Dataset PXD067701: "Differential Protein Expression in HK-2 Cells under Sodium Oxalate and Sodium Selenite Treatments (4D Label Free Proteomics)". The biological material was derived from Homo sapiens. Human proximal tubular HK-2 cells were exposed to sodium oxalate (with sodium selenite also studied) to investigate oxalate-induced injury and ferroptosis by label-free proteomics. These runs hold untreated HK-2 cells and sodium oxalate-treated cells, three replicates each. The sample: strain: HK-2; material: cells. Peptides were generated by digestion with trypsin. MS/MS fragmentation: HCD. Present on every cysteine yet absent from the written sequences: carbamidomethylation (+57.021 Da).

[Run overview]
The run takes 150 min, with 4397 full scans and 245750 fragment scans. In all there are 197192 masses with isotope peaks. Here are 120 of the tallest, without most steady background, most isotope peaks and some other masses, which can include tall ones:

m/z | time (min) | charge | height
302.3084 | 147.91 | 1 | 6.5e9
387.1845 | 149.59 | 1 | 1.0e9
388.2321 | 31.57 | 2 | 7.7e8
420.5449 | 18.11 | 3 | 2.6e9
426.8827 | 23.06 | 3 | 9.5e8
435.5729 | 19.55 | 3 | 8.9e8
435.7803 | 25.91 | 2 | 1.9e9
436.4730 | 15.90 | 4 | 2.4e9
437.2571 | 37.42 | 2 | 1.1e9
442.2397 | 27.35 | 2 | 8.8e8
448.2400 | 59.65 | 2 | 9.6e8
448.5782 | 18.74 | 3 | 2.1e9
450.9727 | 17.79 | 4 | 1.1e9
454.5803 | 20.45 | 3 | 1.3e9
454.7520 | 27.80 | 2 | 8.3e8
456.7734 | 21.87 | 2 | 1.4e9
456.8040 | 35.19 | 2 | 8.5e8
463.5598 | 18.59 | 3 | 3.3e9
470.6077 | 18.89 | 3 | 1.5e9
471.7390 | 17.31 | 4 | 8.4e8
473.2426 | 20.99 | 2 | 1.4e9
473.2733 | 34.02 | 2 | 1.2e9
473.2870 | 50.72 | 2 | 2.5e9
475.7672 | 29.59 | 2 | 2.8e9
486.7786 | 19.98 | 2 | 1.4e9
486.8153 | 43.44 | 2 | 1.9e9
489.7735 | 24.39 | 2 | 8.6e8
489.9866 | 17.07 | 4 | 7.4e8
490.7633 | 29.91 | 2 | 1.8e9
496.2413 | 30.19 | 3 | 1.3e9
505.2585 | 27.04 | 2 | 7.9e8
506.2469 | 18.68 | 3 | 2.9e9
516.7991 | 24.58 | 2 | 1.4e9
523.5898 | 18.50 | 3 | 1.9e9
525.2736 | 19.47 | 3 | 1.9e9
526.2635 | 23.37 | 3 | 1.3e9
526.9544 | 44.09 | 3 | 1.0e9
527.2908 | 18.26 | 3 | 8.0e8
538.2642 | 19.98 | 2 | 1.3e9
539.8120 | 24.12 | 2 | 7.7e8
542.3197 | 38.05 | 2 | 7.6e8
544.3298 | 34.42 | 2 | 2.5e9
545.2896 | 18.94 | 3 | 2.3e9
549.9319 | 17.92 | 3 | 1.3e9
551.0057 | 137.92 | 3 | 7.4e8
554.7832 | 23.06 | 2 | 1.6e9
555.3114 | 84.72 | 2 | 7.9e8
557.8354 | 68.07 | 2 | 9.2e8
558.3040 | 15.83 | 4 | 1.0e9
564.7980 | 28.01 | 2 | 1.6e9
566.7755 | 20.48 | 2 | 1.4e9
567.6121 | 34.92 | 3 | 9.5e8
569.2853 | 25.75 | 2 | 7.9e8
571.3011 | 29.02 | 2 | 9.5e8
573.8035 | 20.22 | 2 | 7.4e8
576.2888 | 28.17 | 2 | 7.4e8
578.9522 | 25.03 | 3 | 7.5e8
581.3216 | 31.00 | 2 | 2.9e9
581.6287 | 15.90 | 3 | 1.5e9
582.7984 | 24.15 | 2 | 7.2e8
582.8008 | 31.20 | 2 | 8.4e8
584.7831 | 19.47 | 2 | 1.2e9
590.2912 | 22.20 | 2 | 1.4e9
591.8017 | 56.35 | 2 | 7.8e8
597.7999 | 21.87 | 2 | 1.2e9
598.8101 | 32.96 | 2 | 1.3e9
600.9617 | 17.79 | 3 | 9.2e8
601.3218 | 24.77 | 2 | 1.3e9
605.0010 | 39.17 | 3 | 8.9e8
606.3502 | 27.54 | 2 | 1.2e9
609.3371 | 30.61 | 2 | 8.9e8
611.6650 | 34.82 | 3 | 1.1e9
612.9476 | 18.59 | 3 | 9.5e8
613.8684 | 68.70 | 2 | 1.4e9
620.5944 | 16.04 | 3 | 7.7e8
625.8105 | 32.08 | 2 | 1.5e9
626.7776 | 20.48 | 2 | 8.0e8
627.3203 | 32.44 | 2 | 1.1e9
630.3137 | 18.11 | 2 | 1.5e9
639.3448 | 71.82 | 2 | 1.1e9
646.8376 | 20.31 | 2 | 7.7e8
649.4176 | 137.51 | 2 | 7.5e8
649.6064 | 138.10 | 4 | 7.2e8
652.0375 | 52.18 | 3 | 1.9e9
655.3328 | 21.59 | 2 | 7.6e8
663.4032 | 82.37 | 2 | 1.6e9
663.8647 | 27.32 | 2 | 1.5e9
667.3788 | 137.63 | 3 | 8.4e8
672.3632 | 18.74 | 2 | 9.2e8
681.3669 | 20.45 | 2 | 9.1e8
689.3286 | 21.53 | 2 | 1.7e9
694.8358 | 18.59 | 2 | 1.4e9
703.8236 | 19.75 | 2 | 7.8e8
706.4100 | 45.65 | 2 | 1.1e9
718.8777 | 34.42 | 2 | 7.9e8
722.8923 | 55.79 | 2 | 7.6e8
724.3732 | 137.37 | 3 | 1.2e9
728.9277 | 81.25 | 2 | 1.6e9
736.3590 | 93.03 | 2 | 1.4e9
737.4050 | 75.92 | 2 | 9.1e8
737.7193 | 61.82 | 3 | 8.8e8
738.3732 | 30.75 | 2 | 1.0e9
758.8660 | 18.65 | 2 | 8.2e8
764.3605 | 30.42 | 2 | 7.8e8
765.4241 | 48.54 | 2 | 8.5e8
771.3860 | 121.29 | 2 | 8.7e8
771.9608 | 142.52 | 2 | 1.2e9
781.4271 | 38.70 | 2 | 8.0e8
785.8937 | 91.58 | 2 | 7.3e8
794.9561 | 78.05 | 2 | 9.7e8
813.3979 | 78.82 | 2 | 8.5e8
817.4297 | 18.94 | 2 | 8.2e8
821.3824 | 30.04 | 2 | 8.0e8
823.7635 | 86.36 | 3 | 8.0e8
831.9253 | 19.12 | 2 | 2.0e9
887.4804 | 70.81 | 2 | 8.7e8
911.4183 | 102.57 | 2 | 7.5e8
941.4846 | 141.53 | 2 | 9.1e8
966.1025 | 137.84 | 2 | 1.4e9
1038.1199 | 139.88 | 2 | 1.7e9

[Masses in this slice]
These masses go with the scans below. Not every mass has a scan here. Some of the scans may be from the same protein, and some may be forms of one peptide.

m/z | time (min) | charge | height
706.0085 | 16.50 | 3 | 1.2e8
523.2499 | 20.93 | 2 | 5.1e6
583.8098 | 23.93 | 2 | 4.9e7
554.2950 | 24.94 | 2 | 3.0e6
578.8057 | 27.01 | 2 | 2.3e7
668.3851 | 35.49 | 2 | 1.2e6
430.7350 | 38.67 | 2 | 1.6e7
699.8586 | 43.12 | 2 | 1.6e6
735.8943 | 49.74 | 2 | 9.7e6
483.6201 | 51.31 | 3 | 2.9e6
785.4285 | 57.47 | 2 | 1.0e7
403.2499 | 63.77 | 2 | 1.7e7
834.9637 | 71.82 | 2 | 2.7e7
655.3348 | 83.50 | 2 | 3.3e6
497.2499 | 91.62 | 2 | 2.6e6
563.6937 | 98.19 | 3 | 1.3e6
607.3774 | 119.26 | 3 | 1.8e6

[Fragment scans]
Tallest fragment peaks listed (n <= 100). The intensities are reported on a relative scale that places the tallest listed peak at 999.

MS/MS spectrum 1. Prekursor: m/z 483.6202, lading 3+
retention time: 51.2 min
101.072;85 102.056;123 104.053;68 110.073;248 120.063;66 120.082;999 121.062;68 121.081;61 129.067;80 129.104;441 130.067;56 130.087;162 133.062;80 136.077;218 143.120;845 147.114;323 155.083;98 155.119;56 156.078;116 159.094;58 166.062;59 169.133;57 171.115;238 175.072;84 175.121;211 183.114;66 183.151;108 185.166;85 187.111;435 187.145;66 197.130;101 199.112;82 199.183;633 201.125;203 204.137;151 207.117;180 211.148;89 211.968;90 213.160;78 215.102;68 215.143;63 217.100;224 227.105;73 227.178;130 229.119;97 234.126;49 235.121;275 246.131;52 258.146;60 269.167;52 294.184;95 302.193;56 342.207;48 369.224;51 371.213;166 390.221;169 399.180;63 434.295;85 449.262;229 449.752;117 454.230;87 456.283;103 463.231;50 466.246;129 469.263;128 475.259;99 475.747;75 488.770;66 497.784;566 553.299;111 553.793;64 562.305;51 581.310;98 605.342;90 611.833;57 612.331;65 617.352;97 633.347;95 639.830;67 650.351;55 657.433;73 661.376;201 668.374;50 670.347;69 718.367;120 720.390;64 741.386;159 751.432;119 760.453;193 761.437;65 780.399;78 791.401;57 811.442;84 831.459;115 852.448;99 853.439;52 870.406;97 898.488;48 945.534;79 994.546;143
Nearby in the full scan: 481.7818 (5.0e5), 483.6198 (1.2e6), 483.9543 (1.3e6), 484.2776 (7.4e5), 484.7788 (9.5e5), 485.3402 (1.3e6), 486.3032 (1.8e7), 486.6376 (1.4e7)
Ion assignments:
| m/z | ion |
|---|---|
| 199.183 | a(2) |
| 497.784 | y(9)^2+ |
| 129.104 | y(1)-18 |
| 187.111 | y(2)-17 |
| 147.114 | y(1) |
| 110.073 | H immonium |
| 449.262 | y(8)^2+ |
| 661.376 | y(6) |
| 760.453 | y(7) |
| 390.221 | y(3) |
| 130.087 | y(1)-17 |
| 204.137 | y(2) |
| 994.546 | y(9) |
| 227.178 | b(2) |
| 102.056 | E immonium |
| 553.299 | y(10)-18^2+ |
| 488.770 | y(9)-18^2+ |
| 612.331 | y(11)^2+ M+1 |
| 553.793 | y(10)-17^2+ |
| 159.094 | W immonium |
| 611.833 | y(11)^2+ |
| 562.305 | y(10)^2+ |
| 668.374 | y(12)^2+ |
| 342.207 | int. IVE |
Call: IIVEPHVTAVWGK
Match confidence: 0.99

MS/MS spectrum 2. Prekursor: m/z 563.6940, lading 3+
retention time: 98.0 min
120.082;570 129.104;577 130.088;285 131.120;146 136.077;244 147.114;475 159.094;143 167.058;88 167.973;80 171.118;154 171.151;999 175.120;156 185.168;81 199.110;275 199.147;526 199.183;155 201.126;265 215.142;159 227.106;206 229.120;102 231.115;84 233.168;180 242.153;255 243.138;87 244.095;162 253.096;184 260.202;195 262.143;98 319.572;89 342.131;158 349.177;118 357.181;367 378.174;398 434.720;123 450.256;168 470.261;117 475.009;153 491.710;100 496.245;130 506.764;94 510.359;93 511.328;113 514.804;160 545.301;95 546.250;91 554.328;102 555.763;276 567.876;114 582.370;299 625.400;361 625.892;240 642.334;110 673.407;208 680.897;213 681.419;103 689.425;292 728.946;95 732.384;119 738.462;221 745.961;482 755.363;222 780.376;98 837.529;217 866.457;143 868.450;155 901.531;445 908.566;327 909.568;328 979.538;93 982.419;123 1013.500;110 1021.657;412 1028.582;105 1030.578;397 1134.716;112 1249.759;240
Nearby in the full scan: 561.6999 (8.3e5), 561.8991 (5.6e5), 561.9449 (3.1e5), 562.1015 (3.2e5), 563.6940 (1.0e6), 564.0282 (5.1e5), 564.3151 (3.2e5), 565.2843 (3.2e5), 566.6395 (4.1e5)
Ion assignments:
| m/z | ion |
|---|---|
| 171.151 | a(2) |
| 129.104 | y(1)-18 |
| 199.147 | b(2) |
| 745.961 | y(13)^2+ |
| 147.114 | y(1) |
| 1021.657 | y(9) |
| 357.181 | int. LQD |
| 625.400 | y(11)^2+ |
| 909.568 | y(8) M+1 |
| 908.566 | y(8) |
| 582.370 | y(5) |
| 689.425 | y(12)^2+ |
| 130.088 | y(1)-17 |
| 1249.759 | y(11) |
| 738.462 | y(6) |
| 837.529 | y(7) |
| 680.897 | y(12)-17^2+ |
| 260.202 | y(2) |
| 470.261 | int. LQDI |
| 567.876 | y(10)^2+ |
| 511.328 | y(9)^2+ |
| 1134.716 | y(10) |
Call: VVLQDILAVRPPQIK
Match confidence: 0.99

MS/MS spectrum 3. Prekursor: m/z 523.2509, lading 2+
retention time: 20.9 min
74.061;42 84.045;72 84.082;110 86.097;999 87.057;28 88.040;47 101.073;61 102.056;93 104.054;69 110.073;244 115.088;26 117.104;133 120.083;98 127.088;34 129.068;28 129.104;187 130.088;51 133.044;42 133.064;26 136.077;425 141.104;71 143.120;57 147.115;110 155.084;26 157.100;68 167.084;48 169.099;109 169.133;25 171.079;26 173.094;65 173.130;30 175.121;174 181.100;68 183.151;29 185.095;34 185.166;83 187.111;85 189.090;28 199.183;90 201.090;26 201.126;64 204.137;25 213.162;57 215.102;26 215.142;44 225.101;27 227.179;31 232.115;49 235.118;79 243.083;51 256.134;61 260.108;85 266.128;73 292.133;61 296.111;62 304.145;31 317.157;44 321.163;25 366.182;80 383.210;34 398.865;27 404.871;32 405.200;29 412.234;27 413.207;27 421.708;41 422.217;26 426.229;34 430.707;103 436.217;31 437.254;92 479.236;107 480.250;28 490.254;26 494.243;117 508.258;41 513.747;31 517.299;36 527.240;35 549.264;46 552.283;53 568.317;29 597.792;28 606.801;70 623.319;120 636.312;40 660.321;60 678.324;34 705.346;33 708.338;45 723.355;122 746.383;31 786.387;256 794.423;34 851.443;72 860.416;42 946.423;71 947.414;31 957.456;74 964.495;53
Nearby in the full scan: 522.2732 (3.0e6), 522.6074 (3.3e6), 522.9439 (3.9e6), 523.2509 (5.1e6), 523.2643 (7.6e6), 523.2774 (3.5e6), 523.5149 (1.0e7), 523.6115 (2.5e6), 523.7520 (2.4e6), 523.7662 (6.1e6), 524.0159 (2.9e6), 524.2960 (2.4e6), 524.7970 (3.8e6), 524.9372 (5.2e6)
Ion assignments:
| m/z | ion |
|---|---|
| 136.077 | Y immonium |
| 786.387 | y(6) |
| 175.121 | y(1) |
| 623.319 | y(5) |
| 437.254 | y(3) |
| 260.108 | b(2) |
| 946.423 | y(7) |
| 552.283 | y(4) |
| 232.115 | a(2) |
| 88.040 | D immonium |
| 133.044 | C(cam) immonium |
| 321.163 | y(2)-17 |
Call: VCYADVYR
Match confidence: 0.95

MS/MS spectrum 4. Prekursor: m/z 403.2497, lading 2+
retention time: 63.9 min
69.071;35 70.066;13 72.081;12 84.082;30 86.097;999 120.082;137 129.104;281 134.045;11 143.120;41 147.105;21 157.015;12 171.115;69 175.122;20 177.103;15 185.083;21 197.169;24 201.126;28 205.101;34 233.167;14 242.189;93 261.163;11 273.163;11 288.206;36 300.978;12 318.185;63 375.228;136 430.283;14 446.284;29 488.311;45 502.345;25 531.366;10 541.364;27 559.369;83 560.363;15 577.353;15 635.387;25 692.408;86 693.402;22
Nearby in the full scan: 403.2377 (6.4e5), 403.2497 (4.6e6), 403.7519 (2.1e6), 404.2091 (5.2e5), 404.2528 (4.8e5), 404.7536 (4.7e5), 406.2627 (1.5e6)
Ion assignments:
| m/z | ion |
|---|---|
| 86.097 | L/I immonium |
| 120.082 | F immonium |
| 375.228 | y(3) |
| 242.189 | int. IK |
| 692.408 | y(6) |
| 559.369 | b(5) |
| 171.115 | b(2) |
| 318.185 | b(3) |
| 488.311 | y(4) |
| 143.120 | a(2) |
| 205.101 | int. GF |
| 84.082 | K-17 immonium |
| 446.284 | int. GFIK |
| 541.364 | b(5)-18 |
| 502.345 | int. FIKL |
| 635.387 | y(5) |
| 177.103 | int. GF-28 |
| 233.167 | int. FI-28 |
| 134.045 | y(1) |
| 261.163 | int. FI |
Call: IGFIKLD
Match confidence: 0.75
Not ruled out: LGFIVEK (confidence 0.20)
Another sequence also explains some of the peaks.

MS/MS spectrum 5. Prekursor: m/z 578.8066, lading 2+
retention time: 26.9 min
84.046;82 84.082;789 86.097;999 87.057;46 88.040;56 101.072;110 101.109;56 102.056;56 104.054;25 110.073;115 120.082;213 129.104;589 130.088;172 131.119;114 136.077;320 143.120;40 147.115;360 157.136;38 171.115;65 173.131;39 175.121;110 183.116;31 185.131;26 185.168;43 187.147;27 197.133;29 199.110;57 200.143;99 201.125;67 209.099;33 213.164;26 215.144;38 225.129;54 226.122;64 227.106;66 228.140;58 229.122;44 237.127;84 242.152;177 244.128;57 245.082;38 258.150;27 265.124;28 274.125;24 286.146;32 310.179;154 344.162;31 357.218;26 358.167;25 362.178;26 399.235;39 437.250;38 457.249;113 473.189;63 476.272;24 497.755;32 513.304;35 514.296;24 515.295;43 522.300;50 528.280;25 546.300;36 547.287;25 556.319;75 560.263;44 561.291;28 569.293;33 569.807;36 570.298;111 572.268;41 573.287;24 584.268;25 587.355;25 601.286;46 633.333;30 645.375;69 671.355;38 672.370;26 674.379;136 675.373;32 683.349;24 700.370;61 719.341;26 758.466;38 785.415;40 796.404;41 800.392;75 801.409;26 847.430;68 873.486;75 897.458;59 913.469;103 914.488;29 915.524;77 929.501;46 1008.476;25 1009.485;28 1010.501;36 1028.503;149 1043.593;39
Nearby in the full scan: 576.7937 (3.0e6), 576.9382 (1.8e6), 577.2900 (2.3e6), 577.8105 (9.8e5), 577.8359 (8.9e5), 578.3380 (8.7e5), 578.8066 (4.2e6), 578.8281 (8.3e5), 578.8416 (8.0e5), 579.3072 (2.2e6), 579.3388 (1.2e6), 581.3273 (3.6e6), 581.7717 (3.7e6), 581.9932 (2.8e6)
Ion assignments:
| m/z | ion |
|---|---|
| 86.097 | L/I immonium |
| 84.082 | K-17 immonium |
| 129.104 | y(1)-18 |
| 147.115 | y(1) |
| 136.077 | Y immonium |
| 120.082 | F immonium |
| 130.088 | y(1)-17 |
| 310.179 | y(2) |
| 1028.503 | y(8) |
| 457.249 | y(3) |
| 570.298 | precursor-17^2+ |
| 913.469 | y(7) |
| 84.046 | E-18 immonium |
| 556.319 | y(4) |
| 800.392 | y(6) |
| 847.430 | b(7) |
| 227.106 | b(2)-17 |
| 226.122 | b(2)-18 |
| 244.128 | b(2) |
| 102.056 | E immonium |
| 101.109 | a(1) |
| 88.040 | D immonium |
| 601.286 | b(5) |
| 671.355 | y(5) |
| 1010.501 | b(8) |
| 357.218 | b(3) |
| 358.167 | int. DIE |
| 584.268 | b(5)-17 |
Call: KDIEDVFYK
Match confidence: 0.99

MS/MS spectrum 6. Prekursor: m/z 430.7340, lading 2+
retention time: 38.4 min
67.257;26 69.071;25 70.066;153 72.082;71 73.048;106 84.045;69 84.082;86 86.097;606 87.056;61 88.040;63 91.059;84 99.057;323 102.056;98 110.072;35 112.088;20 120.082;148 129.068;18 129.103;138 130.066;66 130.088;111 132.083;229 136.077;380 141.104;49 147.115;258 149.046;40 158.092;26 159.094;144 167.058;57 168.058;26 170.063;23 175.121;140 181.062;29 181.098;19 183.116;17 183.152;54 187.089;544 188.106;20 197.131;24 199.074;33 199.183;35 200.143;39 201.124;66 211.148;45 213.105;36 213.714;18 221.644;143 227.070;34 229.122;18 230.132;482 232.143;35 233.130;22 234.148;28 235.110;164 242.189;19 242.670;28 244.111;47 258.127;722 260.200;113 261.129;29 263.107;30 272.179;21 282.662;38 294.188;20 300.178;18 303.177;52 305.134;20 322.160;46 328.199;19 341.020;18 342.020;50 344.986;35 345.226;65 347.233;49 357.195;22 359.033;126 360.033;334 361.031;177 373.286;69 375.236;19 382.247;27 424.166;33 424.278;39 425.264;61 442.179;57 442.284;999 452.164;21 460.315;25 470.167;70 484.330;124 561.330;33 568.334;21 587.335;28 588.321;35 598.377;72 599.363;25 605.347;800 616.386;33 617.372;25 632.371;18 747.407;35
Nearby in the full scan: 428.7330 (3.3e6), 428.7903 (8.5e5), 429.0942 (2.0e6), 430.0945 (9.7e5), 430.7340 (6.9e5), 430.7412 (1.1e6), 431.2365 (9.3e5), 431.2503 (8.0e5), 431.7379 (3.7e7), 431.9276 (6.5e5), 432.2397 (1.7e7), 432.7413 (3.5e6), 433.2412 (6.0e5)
Ion assignments: -
Call: unassigned

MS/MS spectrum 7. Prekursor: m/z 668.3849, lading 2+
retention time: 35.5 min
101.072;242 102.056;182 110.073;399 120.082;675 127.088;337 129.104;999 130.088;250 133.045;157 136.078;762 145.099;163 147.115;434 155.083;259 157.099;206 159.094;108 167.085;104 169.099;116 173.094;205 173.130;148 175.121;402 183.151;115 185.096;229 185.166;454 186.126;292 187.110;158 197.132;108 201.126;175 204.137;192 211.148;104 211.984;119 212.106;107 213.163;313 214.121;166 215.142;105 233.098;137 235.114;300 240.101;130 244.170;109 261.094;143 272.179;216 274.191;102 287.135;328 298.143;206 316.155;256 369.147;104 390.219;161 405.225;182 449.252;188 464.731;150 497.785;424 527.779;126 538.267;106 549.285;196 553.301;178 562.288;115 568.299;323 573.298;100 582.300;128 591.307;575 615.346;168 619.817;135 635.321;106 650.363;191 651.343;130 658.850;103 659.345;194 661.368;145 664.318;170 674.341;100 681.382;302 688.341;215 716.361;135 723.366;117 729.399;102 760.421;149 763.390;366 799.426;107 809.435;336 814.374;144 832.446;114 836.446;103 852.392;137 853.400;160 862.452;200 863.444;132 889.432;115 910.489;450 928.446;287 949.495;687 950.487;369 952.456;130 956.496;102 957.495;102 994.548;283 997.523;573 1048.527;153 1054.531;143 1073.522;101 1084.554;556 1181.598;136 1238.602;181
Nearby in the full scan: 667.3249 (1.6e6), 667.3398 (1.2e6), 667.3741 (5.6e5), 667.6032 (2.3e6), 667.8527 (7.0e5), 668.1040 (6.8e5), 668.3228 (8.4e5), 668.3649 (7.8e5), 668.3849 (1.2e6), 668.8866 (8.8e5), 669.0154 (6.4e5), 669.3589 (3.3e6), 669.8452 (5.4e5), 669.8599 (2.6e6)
Against scan 1, this peptide measures about 113.08 Da lighter. Recurring here: scan 1's y(1), y(2), y(3), y(6), y(8)^2+, y(9) and y(9)^2+.
Ion assignments:
| m/z | ion |
|---|---|
| 129.104 | y(1)-18 |
| 185.166 | a(2) |
| 147.115 | y(1) |
| 497.785 | y(9)^2+ |
| 110.073 | H immonium |
| 213.163 | b(2) |
| 186.126 | y(2)-18 |
| 994.548 | y(9) |
| 130.088 | y(1)-17 |
| 204.137 | y(2) |
| 449.252 | y(8)^2+ |
| 102.056 | E immonium |
| 553.301 | y(10)-18^2+ |
| 390.219 | y(3) |
| 187.110 | y(2)-17 |
| 760.421 | y(7) |
| 661.368 | y(6) |
| 562.288 | y(10)^2+ |
| 159.094 | W immonium |
Call: IVEPHVTAVWGK
Match confidence: 0.99

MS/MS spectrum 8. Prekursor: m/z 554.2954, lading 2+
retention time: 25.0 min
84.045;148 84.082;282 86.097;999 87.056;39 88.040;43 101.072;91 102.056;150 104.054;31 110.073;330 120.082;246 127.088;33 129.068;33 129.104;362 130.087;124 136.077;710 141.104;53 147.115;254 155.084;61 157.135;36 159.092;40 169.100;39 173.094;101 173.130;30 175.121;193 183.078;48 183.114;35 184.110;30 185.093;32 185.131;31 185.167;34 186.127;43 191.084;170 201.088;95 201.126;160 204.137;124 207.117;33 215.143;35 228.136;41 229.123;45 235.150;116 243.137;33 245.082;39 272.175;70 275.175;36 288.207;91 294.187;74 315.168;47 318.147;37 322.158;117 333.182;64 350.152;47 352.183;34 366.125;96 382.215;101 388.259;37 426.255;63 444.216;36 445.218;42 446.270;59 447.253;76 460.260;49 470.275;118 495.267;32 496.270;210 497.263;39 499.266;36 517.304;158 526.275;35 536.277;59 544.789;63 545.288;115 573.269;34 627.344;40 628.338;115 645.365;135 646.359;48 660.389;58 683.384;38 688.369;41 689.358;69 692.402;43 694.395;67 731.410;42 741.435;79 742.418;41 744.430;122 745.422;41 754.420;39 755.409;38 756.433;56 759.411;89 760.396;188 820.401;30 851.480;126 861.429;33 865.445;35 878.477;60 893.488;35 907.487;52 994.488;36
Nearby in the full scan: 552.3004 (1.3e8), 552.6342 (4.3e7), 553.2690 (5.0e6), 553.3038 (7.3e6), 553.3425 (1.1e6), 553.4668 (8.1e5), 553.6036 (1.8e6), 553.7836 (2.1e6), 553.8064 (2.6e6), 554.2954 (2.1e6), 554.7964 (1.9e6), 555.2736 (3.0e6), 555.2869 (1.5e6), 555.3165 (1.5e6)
Ion assignments:
| m/z | ion |
|---|---|
| 86.097 | L/I immonium |
| 136.077 | Y immonium |
| 129.104 | y(1)-18 |
| 84.082 | K-17 immonium |
| 147.115 | y(1) |
| 517.304 | y(5) |
| 102.056 | a(1) |
| 84.045 | E-18 immonium |
| 645.365 | y(6) |
| 130.087 | y(1)-17 |
| 204.137 | y(2) |
| 744.430 | y(7) |
| 545.288 | precursor-18^2+ |
| 628.338 | y(6)-17 |
| 173.094 | a(2) |
| 201.088 | b(2) |
| 101.072 | Q immonium |
| 333.182 | y(3) |
| 446.270 | y(4) |
| 907.487 | y(8) |
| 183.078 | b(2)-18 |
| 315.168 | y(3)-18 |
| 186.127 | y(2)-18 |
| 445.218 | b(4)-18 |
| 627.344 | y(6)-18 |
| 573.269 | b(5)-18 |
Call: EAYVQALEGK
Match confidence: 0.99

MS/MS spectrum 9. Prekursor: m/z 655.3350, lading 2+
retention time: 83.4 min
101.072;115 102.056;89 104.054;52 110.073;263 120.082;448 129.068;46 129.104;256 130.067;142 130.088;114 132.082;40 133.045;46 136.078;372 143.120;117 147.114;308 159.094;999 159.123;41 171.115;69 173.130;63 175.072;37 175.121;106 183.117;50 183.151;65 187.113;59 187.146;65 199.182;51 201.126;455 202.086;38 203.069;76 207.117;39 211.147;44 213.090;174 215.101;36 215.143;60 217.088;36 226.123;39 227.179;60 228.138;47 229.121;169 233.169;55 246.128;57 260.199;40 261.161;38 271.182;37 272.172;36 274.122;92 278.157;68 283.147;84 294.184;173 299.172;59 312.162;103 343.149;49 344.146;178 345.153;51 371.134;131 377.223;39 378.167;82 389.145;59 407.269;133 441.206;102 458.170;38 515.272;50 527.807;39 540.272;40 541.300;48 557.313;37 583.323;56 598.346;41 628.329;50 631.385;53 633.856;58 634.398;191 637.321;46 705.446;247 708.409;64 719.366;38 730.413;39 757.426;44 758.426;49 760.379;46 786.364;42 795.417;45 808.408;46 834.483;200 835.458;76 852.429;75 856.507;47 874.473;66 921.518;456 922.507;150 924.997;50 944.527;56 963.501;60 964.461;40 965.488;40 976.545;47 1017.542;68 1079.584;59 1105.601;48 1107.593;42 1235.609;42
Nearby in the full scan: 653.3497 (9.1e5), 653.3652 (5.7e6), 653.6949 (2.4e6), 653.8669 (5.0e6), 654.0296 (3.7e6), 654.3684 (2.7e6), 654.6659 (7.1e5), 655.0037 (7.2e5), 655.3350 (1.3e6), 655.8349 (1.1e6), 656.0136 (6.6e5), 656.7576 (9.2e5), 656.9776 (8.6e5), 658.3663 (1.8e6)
Ion assignments:
| m/z | ion |
|---|---|
| 159.094 | W immonium |
| 921.518 | y(9) |
| 120.082 | F immonium |
| 147.114 | y(1) |
| 129.104 | y(1)-18 |
| 834.483 | y(8) |
| 634.398 | y(6) |
| 294.184 | y(2) |
| 407.269 | y(3) |
| 371.134 | b(3)-18 |
| 130.088 | y(1)-17 |
| 102.056 | E immonium |
| 203.069 | b(2) |
| 299.172 | int. AGGI |
| 389.145 | b(3) |
| 228.138 | int. GGI |
| 1107.593 | y(10) |
| 458.170 | b(4)-18 |
| 175.072 | a(2) |
Call: DSWSEAGGILFK
Match confidence: 0.99

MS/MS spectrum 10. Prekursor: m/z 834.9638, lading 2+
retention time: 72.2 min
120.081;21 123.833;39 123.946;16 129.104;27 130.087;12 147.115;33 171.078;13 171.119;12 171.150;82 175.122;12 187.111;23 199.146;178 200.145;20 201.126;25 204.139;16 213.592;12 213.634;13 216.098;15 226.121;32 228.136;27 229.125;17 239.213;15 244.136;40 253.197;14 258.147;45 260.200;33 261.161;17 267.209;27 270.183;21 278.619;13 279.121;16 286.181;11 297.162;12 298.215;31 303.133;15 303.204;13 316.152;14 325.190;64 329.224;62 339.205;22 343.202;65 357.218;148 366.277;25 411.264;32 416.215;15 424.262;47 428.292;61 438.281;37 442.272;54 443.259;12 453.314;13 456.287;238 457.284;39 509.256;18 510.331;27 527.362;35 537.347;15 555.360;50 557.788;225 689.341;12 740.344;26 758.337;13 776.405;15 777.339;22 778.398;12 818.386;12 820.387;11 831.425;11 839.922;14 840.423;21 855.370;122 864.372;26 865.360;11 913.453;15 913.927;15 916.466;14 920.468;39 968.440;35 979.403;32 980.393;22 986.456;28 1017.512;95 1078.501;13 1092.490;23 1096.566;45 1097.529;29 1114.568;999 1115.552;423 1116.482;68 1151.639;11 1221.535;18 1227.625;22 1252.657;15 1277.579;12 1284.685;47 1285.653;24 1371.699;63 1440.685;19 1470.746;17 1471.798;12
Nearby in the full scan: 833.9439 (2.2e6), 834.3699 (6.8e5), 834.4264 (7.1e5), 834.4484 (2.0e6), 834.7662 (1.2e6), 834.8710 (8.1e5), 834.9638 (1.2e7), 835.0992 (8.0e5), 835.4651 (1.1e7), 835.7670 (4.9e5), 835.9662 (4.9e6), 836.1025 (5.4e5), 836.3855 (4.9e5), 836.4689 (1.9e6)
Ion assignments:
| m/z | ion |
|---|---|
| 1114.568 | y(10) |
| 557.788 | y(10)^2+ |
| 199.146 | b(2) |
| 357.218 | y(3)-18 |
| 1017.512 | y(9) |
| 171.150 | a(2) |
| 343.202 | int. VVSG |
| 1371.699 | y(13) |
| 442.272 | b(5) |
| 555.360 | b(6) |
| 1284.685 | y(12) |
| 424.262 | b(5)-18 |
| 258.147 | int. SGL |
| 1096.566 | y(10)-18 |
| 920.468 | y(8) |
| 527.362 | a(6) |
| 260.200 | y(2) |
| 147.115 | y(1) |
| 298.215 | b(3) |
| 1097.529 | y(10)-17 |
| 129.104 | y(1)-18 |
| 187.111 | int. VS |
| 509.256 | y(9)^2+ |
| 776.405 | y(6) |
| 537.347 | b(6)-18 |
| 130.087 | y(1)-17 |
| 286.181 | int. VVS |
Call: VVVSGLPPSGSWQDLK
Match confidence: 0.99

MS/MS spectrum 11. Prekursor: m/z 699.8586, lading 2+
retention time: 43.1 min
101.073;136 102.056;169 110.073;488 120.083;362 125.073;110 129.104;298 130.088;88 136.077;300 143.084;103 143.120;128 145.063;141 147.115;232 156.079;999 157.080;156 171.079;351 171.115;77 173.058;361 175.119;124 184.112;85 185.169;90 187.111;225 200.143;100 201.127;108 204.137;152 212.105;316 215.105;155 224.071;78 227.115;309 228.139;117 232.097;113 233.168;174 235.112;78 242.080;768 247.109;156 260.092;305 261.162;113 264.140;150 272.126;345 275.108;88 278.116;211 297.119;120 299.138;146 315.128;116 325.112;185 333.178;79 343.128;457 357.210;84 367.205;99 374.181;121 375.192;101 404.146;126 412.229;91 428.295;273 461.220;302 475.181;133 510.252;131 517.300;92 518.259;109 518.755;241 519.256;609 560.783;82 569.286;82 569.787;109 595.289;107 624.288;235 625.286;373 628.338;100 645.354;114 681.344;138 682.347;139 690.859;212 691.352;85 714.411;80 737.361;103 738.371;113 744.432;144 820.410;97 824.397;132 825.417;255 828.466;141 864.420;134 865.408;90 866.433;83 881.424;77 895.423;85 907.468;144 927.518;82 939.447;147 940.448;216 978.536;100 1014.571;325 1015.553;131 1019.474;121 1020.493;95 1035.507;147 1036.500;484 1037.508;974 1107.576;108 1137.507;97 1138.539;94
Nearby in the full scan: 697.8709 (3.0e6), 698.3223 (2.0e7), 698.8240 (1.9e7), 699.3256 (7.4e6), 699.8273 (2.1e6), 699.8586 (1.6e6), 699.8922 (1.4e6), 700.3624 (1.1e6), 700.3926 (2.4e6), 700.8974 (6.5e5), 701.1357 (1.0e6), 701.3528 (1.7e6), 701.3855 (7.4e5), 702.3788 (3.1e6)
Relative to scan 8, this peptide measures about 291.13 Da heavier. The peaks in common include that scan's y(1), y(2), y(3), y(5), y(6) and y(7).
Ion assignments:
| m/z | ion |
|---|---|
| 136.077 | Y immonium |
| 129.104 | y(1)-18 |
| 147.115 | y(1) |
| 187.111 | y(2)-17 |
| 690.859 | precursor-18^2+ |
| 102.056 | E immonium |
| 204.137 | y(2) |
| 264.140 | a(2) |
| 744.432 | y(7) |
| 101.073 | a(1) |
| 475.181 | b(4)-17 |
| 404.146 | b(3)-17 |
| 645.354 | y(6) |
| 1107.576 | y(10) |
| 628.338 | y(6)-17 |
| 978.536 | y(9) |
| 517.300 | y(5) |
| 275.108 | b(2)-17 |
| 130.088 | y(1)-17 |
| 691.352 | precursor-17^2+ |
| 333.178 | y(3) |
Call: QYEAYVQALEGK
Match confidence: 0.90

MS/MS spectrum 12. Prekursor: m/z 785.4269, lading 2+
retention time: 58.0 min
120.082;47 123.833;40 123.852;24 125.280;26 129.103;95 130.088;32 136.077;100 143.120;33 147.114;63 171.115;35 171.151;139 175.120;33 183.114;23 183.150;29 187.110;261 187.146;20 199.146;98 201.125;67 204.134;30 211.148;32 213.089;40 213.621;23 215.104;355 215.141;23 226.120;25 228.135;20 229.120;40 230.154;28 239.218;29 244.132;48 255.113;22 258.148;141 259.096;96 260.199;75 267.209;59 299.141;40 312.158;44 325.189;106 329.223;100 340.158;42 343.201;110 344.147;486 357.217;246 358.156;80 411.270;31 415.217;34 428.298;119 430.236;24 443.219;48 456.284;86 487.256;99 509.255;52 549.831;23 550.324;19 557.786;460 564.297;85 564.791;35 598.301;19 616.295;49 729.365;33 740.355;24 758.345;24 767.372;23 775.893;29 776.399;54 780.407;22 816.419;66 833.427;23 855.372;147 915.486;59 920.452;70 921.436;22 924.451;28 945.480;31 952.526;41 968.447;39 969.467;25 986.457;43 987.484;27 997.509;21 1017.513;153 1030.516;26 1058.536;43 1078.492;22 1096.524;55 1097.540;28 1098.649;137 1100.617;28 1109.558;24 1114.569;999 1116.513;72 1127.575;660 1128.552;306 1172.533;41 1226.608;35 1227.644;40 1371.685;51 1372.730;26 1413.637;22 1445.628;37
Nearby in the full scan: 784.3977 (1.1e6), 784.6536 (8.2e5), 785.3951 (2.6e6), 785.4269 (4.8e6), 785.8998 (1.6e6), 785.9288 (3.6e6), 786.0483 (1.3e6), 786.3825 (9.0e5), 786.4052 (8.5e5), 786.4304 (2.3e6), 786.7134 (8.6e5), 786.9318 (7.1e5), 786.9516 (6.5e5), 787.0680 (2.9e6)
Compared with scan 10, this peptide measures about 99.07 Da lighter. Shared peaks include scan 10's y(2), y(6), y(8), y(9), y(9)^2+, y(10), y(10)^2+ and y(13). Shifted by that mass: that scan's b(5) to 343.201 (b(4) here), b(6) to 456.284 (b(5) here).
Ion assignments:
| m/z | ion |
|---|---|
| 1114.569 | y(10) |
| 557.786 | y(10)^2+ |
| 357.217 | y(3)-18 |
| 1017.513 | y(9) |
| 258.148 | int. SGL |
| 171.151 | a(2) |
| 343.201 | b(4) |
| 325.189 | b(4)-18 |
| 199.146 | b(2) |
| 129.103 | y(1)-18 |
| 456.284 | b(5) |
| 260.199 | y(2) |
| 920.452 | y(8) |
| 147.114 | y(1) |
| 776.399 | y(6) |
| 509.255 | y(9)^2+ |
| 1371.685 | y(13) |
| 244.132 | int. VSG |
| 1227.644 | y(11) |
| 130.088 | y(1)-17 |
| 1097.540 | y(10)-17 |
| 226.120 | int. VSG-18 |
| 833.427 | y(7) |
Call: VVSGLPPSGSWQDLK
Match confidence: 0.99

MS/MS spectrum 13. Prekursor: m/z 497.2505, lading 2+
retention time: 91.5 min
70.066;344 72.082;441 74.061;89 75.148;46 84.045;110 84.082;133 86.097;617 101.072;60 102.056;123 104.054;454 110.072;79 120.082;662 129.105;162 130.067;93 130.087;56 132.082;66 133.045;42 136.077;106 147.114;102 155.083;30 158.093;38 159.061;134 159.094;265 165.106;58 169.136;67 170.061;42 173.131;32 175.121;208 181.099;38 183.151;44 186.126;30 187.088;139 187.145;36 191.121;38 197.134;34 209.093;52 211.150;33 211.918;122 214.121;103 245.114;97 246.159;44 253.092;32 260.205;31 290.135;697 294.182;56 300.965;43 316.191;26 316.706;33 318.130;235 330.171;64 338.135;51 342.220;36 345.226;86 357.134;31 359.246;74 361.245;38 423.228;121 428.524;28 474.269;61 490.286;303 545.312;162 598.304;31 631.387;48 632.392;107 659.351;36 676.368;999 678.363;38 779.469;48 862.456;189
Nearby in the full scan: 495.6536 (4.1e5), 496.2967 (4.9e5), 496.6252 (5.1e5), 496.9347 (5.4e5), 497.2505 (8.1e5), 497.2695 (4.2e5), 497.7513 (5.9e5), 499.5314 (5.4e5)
Ion assignments:
| m/z | ion |
|---|---|
| 676.368 | y(5) |
| 290.135 | a(2) |
| 86.097 | L/I immonium |
| 104.054 | M immonium |
| 490.286 | y(4) |
| 159.094 | W immonium |
| 318.130 | b(2) |
| 175.121 | y(1) |
| 862.456 | y(6) |
| 359.246 | y(3) |
| 330.171 | y(5)-17^2+ |
| 246.159 | y(2) |
| 158.093 | y(1)-17 |
| 342.220 | y(3)-17 |
Call: MWWMLAR
Match confidence: 0.99

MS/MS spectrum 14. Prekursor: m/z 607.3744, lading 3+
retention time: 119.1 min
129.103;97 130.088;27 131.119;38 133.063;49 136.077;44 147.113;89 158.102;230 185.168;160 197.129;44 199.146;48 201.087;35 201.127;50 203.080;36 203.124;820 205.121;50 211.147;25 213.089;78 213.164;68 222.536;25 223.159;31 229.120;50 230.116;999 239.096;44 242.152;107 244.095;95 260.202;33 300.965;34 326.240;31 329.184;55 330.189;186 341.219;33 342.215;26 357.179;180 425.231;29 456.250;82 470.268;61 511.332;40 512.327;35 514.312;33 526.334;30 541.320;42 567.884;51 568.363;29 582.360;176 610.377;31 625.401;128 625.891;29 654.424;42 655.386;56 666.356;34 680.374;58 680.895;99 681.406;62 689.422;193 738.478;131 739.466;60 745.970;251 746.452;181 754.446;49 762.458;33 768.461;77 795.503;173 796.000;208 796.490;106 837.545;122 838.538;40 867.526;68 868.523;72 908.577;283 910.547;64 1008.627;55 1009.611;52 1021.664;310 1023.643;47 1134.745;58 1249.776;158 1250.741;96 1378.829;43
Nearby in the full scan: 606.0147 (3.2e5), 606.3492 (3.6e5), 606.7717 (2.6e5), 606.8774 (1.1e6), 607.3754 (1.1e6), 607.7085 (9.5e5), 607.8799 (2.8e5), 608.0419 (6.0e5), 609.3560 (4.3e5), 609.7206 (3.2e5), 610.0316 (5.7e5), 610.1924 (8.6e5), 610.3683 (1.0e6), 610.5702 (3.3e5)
Relative to scan 2, this peptide measures about 131.04 Da heavier. Shared peaks include that scan's y(8), y(9), y(9)^2+, y(10)^2+, y(11), y(11)^2+, y(12)^2+ and y(13)^2+. Shifted by that mass: that scan's b(2) to 330.189 (b(3) here).
Ion assignments:
| m/z | ion |
|---|---|
| 203.124 | a(2) |
| 1021.664 | y(9) |
| 908.577 | y(8) |
| 745.970 | y(13)^2+ |
| 796.000 | y(14)^2+ M+1 |
| 689.422 | y(12)^2+ |
| 330.189 | b(3) |
| 357.179 | int. LQD |
| 582.360 | y(5) |
| 795.503 | y(14)^2+ |
| 1249.776 | y(11) |
| 738.478 | y(6) |
| 625.401 | y(11)^2+ |
| 837.545 | y(7) |
| 680.895 | y(12)-17^2+ |
| 129.103 | y(1)-18 |
| 147.113 | y(1) |
| 456.250 | int. VLQD |
| 470.268 | int. LQDI |
| 1134.745 | y(10) |
| 567.884 | y(10)^2+ |
| 511.332 | y(9)^2+ |
| 341.219 | int. VLQ |
| 260.202 | y(2) |
| 130.088 | y(1)-17 |
Call: MVVLQDILAVRPPQIK
Match confidence: 0.99

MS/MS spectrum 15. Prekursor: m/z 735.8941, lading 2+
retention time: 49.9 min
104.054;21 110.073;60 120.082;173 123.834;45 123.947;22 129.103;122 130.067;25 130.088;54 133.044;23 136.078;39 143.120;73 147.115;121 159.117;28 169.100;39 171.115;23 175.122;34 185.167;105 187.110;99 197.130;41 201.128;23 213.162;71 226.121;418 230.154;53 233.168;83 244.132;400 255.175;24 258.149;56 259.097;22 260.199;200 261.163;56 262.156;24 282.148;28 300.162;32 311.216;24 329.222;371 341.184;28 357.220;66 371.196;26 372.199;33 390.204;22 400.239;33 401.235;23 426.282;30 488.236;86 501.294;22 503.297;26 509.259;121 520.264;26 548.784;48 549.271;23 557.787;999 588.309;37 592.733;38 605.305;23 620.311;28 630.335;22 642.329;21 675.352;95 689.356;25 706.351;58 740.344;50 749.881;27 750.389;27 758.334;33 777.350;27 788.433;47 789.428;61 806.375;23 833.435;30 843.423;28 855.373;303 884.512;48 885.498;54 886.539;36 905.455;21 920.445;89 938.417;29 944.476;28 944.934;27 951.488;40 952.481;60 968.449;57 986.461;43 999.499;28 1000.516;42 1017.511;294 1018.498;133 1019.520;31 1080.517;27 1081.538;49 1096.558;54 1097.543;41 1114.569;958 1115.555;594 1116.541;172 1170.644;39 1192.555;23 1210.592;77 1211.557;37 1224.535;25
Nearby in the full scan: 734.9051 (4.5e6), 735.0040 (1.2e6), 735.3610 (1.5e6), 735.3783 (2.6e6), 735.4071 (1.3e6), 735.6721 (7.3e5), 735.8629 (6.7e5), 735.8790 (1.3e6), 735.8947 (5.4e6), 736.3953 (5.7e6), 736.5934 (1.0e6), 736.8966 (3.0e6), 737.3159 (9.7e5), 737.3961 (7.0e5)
Against scan 12, this peptide measures about 99.07 Da lighter. Shared peaks include scan 12's y(1), y(2), y(7), y(8), y(9), y(9)^2+, y(10) and y(10)^2+. Shifted by that mass: scan 12's b(4) to 244.132 (b(3) here), b(5) to 357.220 (b(4) here).
Ion assignments:
| m/z | ion |
|---|---|
| 557.787 | y(10)^2+ |
| 1114.569 | y(10) |
| 226.121 | b(3)-18 |
| 244.132 | b(3) |
| 329.222 | a(4) |
| 1017.511 | y(9) |
| 260.199 | y(2) |
| 129.103 | y(1)-18 |
| 147.115 | y(1) |
| 509.259 | y(9)^2+ |
| 187.110 | b(2) |
| 920.445 | y(8) |
| 143.120 | int. GL-28 |
| 357.220 | b(4) |
| 258.149 | int. SGL |
| 1096.558 | b(11) |
| 130.088 | y(1)-17 |
| 548.784 | y(10)-18^2+ |
| 1097.543 | y(10)-17 |
| 169.100 | b(2)-18 |
| 833.435 | y(7) |
| 282.148 | int. PPS |
| 999.499 | y(9)-18 |
| 159.117 | a(2) |
| 503.297 | y(4) |
| 689.356 | y(5) |
| 171.115 | int. GL |
| 549.271 | y(10)-17^2+ |
Call: VSGLPPSGSWQDLK
Match confidence: 0.99

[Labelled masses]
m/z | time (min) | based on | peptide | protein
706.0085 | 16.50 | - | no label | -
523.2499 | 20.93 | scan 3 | VCYADVYR | SRSF1
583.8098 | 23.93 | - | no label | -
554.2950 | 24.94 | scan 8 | EAYVQALEGK | WTAP
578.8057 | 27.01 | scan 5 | KDIEDVFYK | SRSF1
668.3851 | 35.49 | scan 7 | IVEPHVTAVWGK | NECTIN3
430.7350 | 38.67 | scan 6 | no label | -
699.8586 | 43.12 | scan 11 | QYEAYVQALEGK | WTAP
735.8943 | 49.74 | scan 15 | VSGLPPSGSWQDLK | SRSF1 (or a close relative)
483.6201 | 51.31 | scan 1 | IIVEPHVTAVWGK | NECTIN3
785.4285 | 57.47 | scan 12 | VVSGLPPSGSWQDLK | SRSF1
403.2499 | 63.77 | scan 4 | IGFIKLD (uncertain) | RPS29, if the peptide is right
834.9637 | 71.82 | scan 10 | VVVSGLPPSGSWQDLK | SRSF1
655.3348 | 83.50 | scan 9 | DSWSEAGGILFK | CHAF1A
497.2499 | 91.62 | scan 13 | MWWMLAR | RPSA (or a close relative)
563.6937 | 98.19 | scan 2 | VVLQDILAVRPPQIK | CHAF1A
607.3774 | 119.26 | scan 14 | MVVLQDILAVRPPQIK | CHAF1A

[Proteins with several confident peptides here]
- Scans 1 and 7: 2 peptides of Nectin-3 (NECTIN3, Q9NQS3). These scans cover residues 60-72 of its 549 residues.
- Scans 2, 9 and 14: 3 peptides of Chromatin assembly factor 1 subunit A (CHAF1A, Q13111). These scans cover residues 223-234 and 239-254 of its 956 residues.
- Scans 3, 5, 10, 12 and 15: 5 peptides of Serine/arginine-rich splicing factor 1 (SRSF1, Q07955). These scans cover residues 30-38, 123-138 and 147-154 of its 248 residues. 1 of the peptides could also come from a close relative.
- Scans 8 and 11: 2 peptides of Pre-mRNA-splicing regulator WTAP (WTAP, Q15007). These scans cover residues 32-43 of its 396 residues.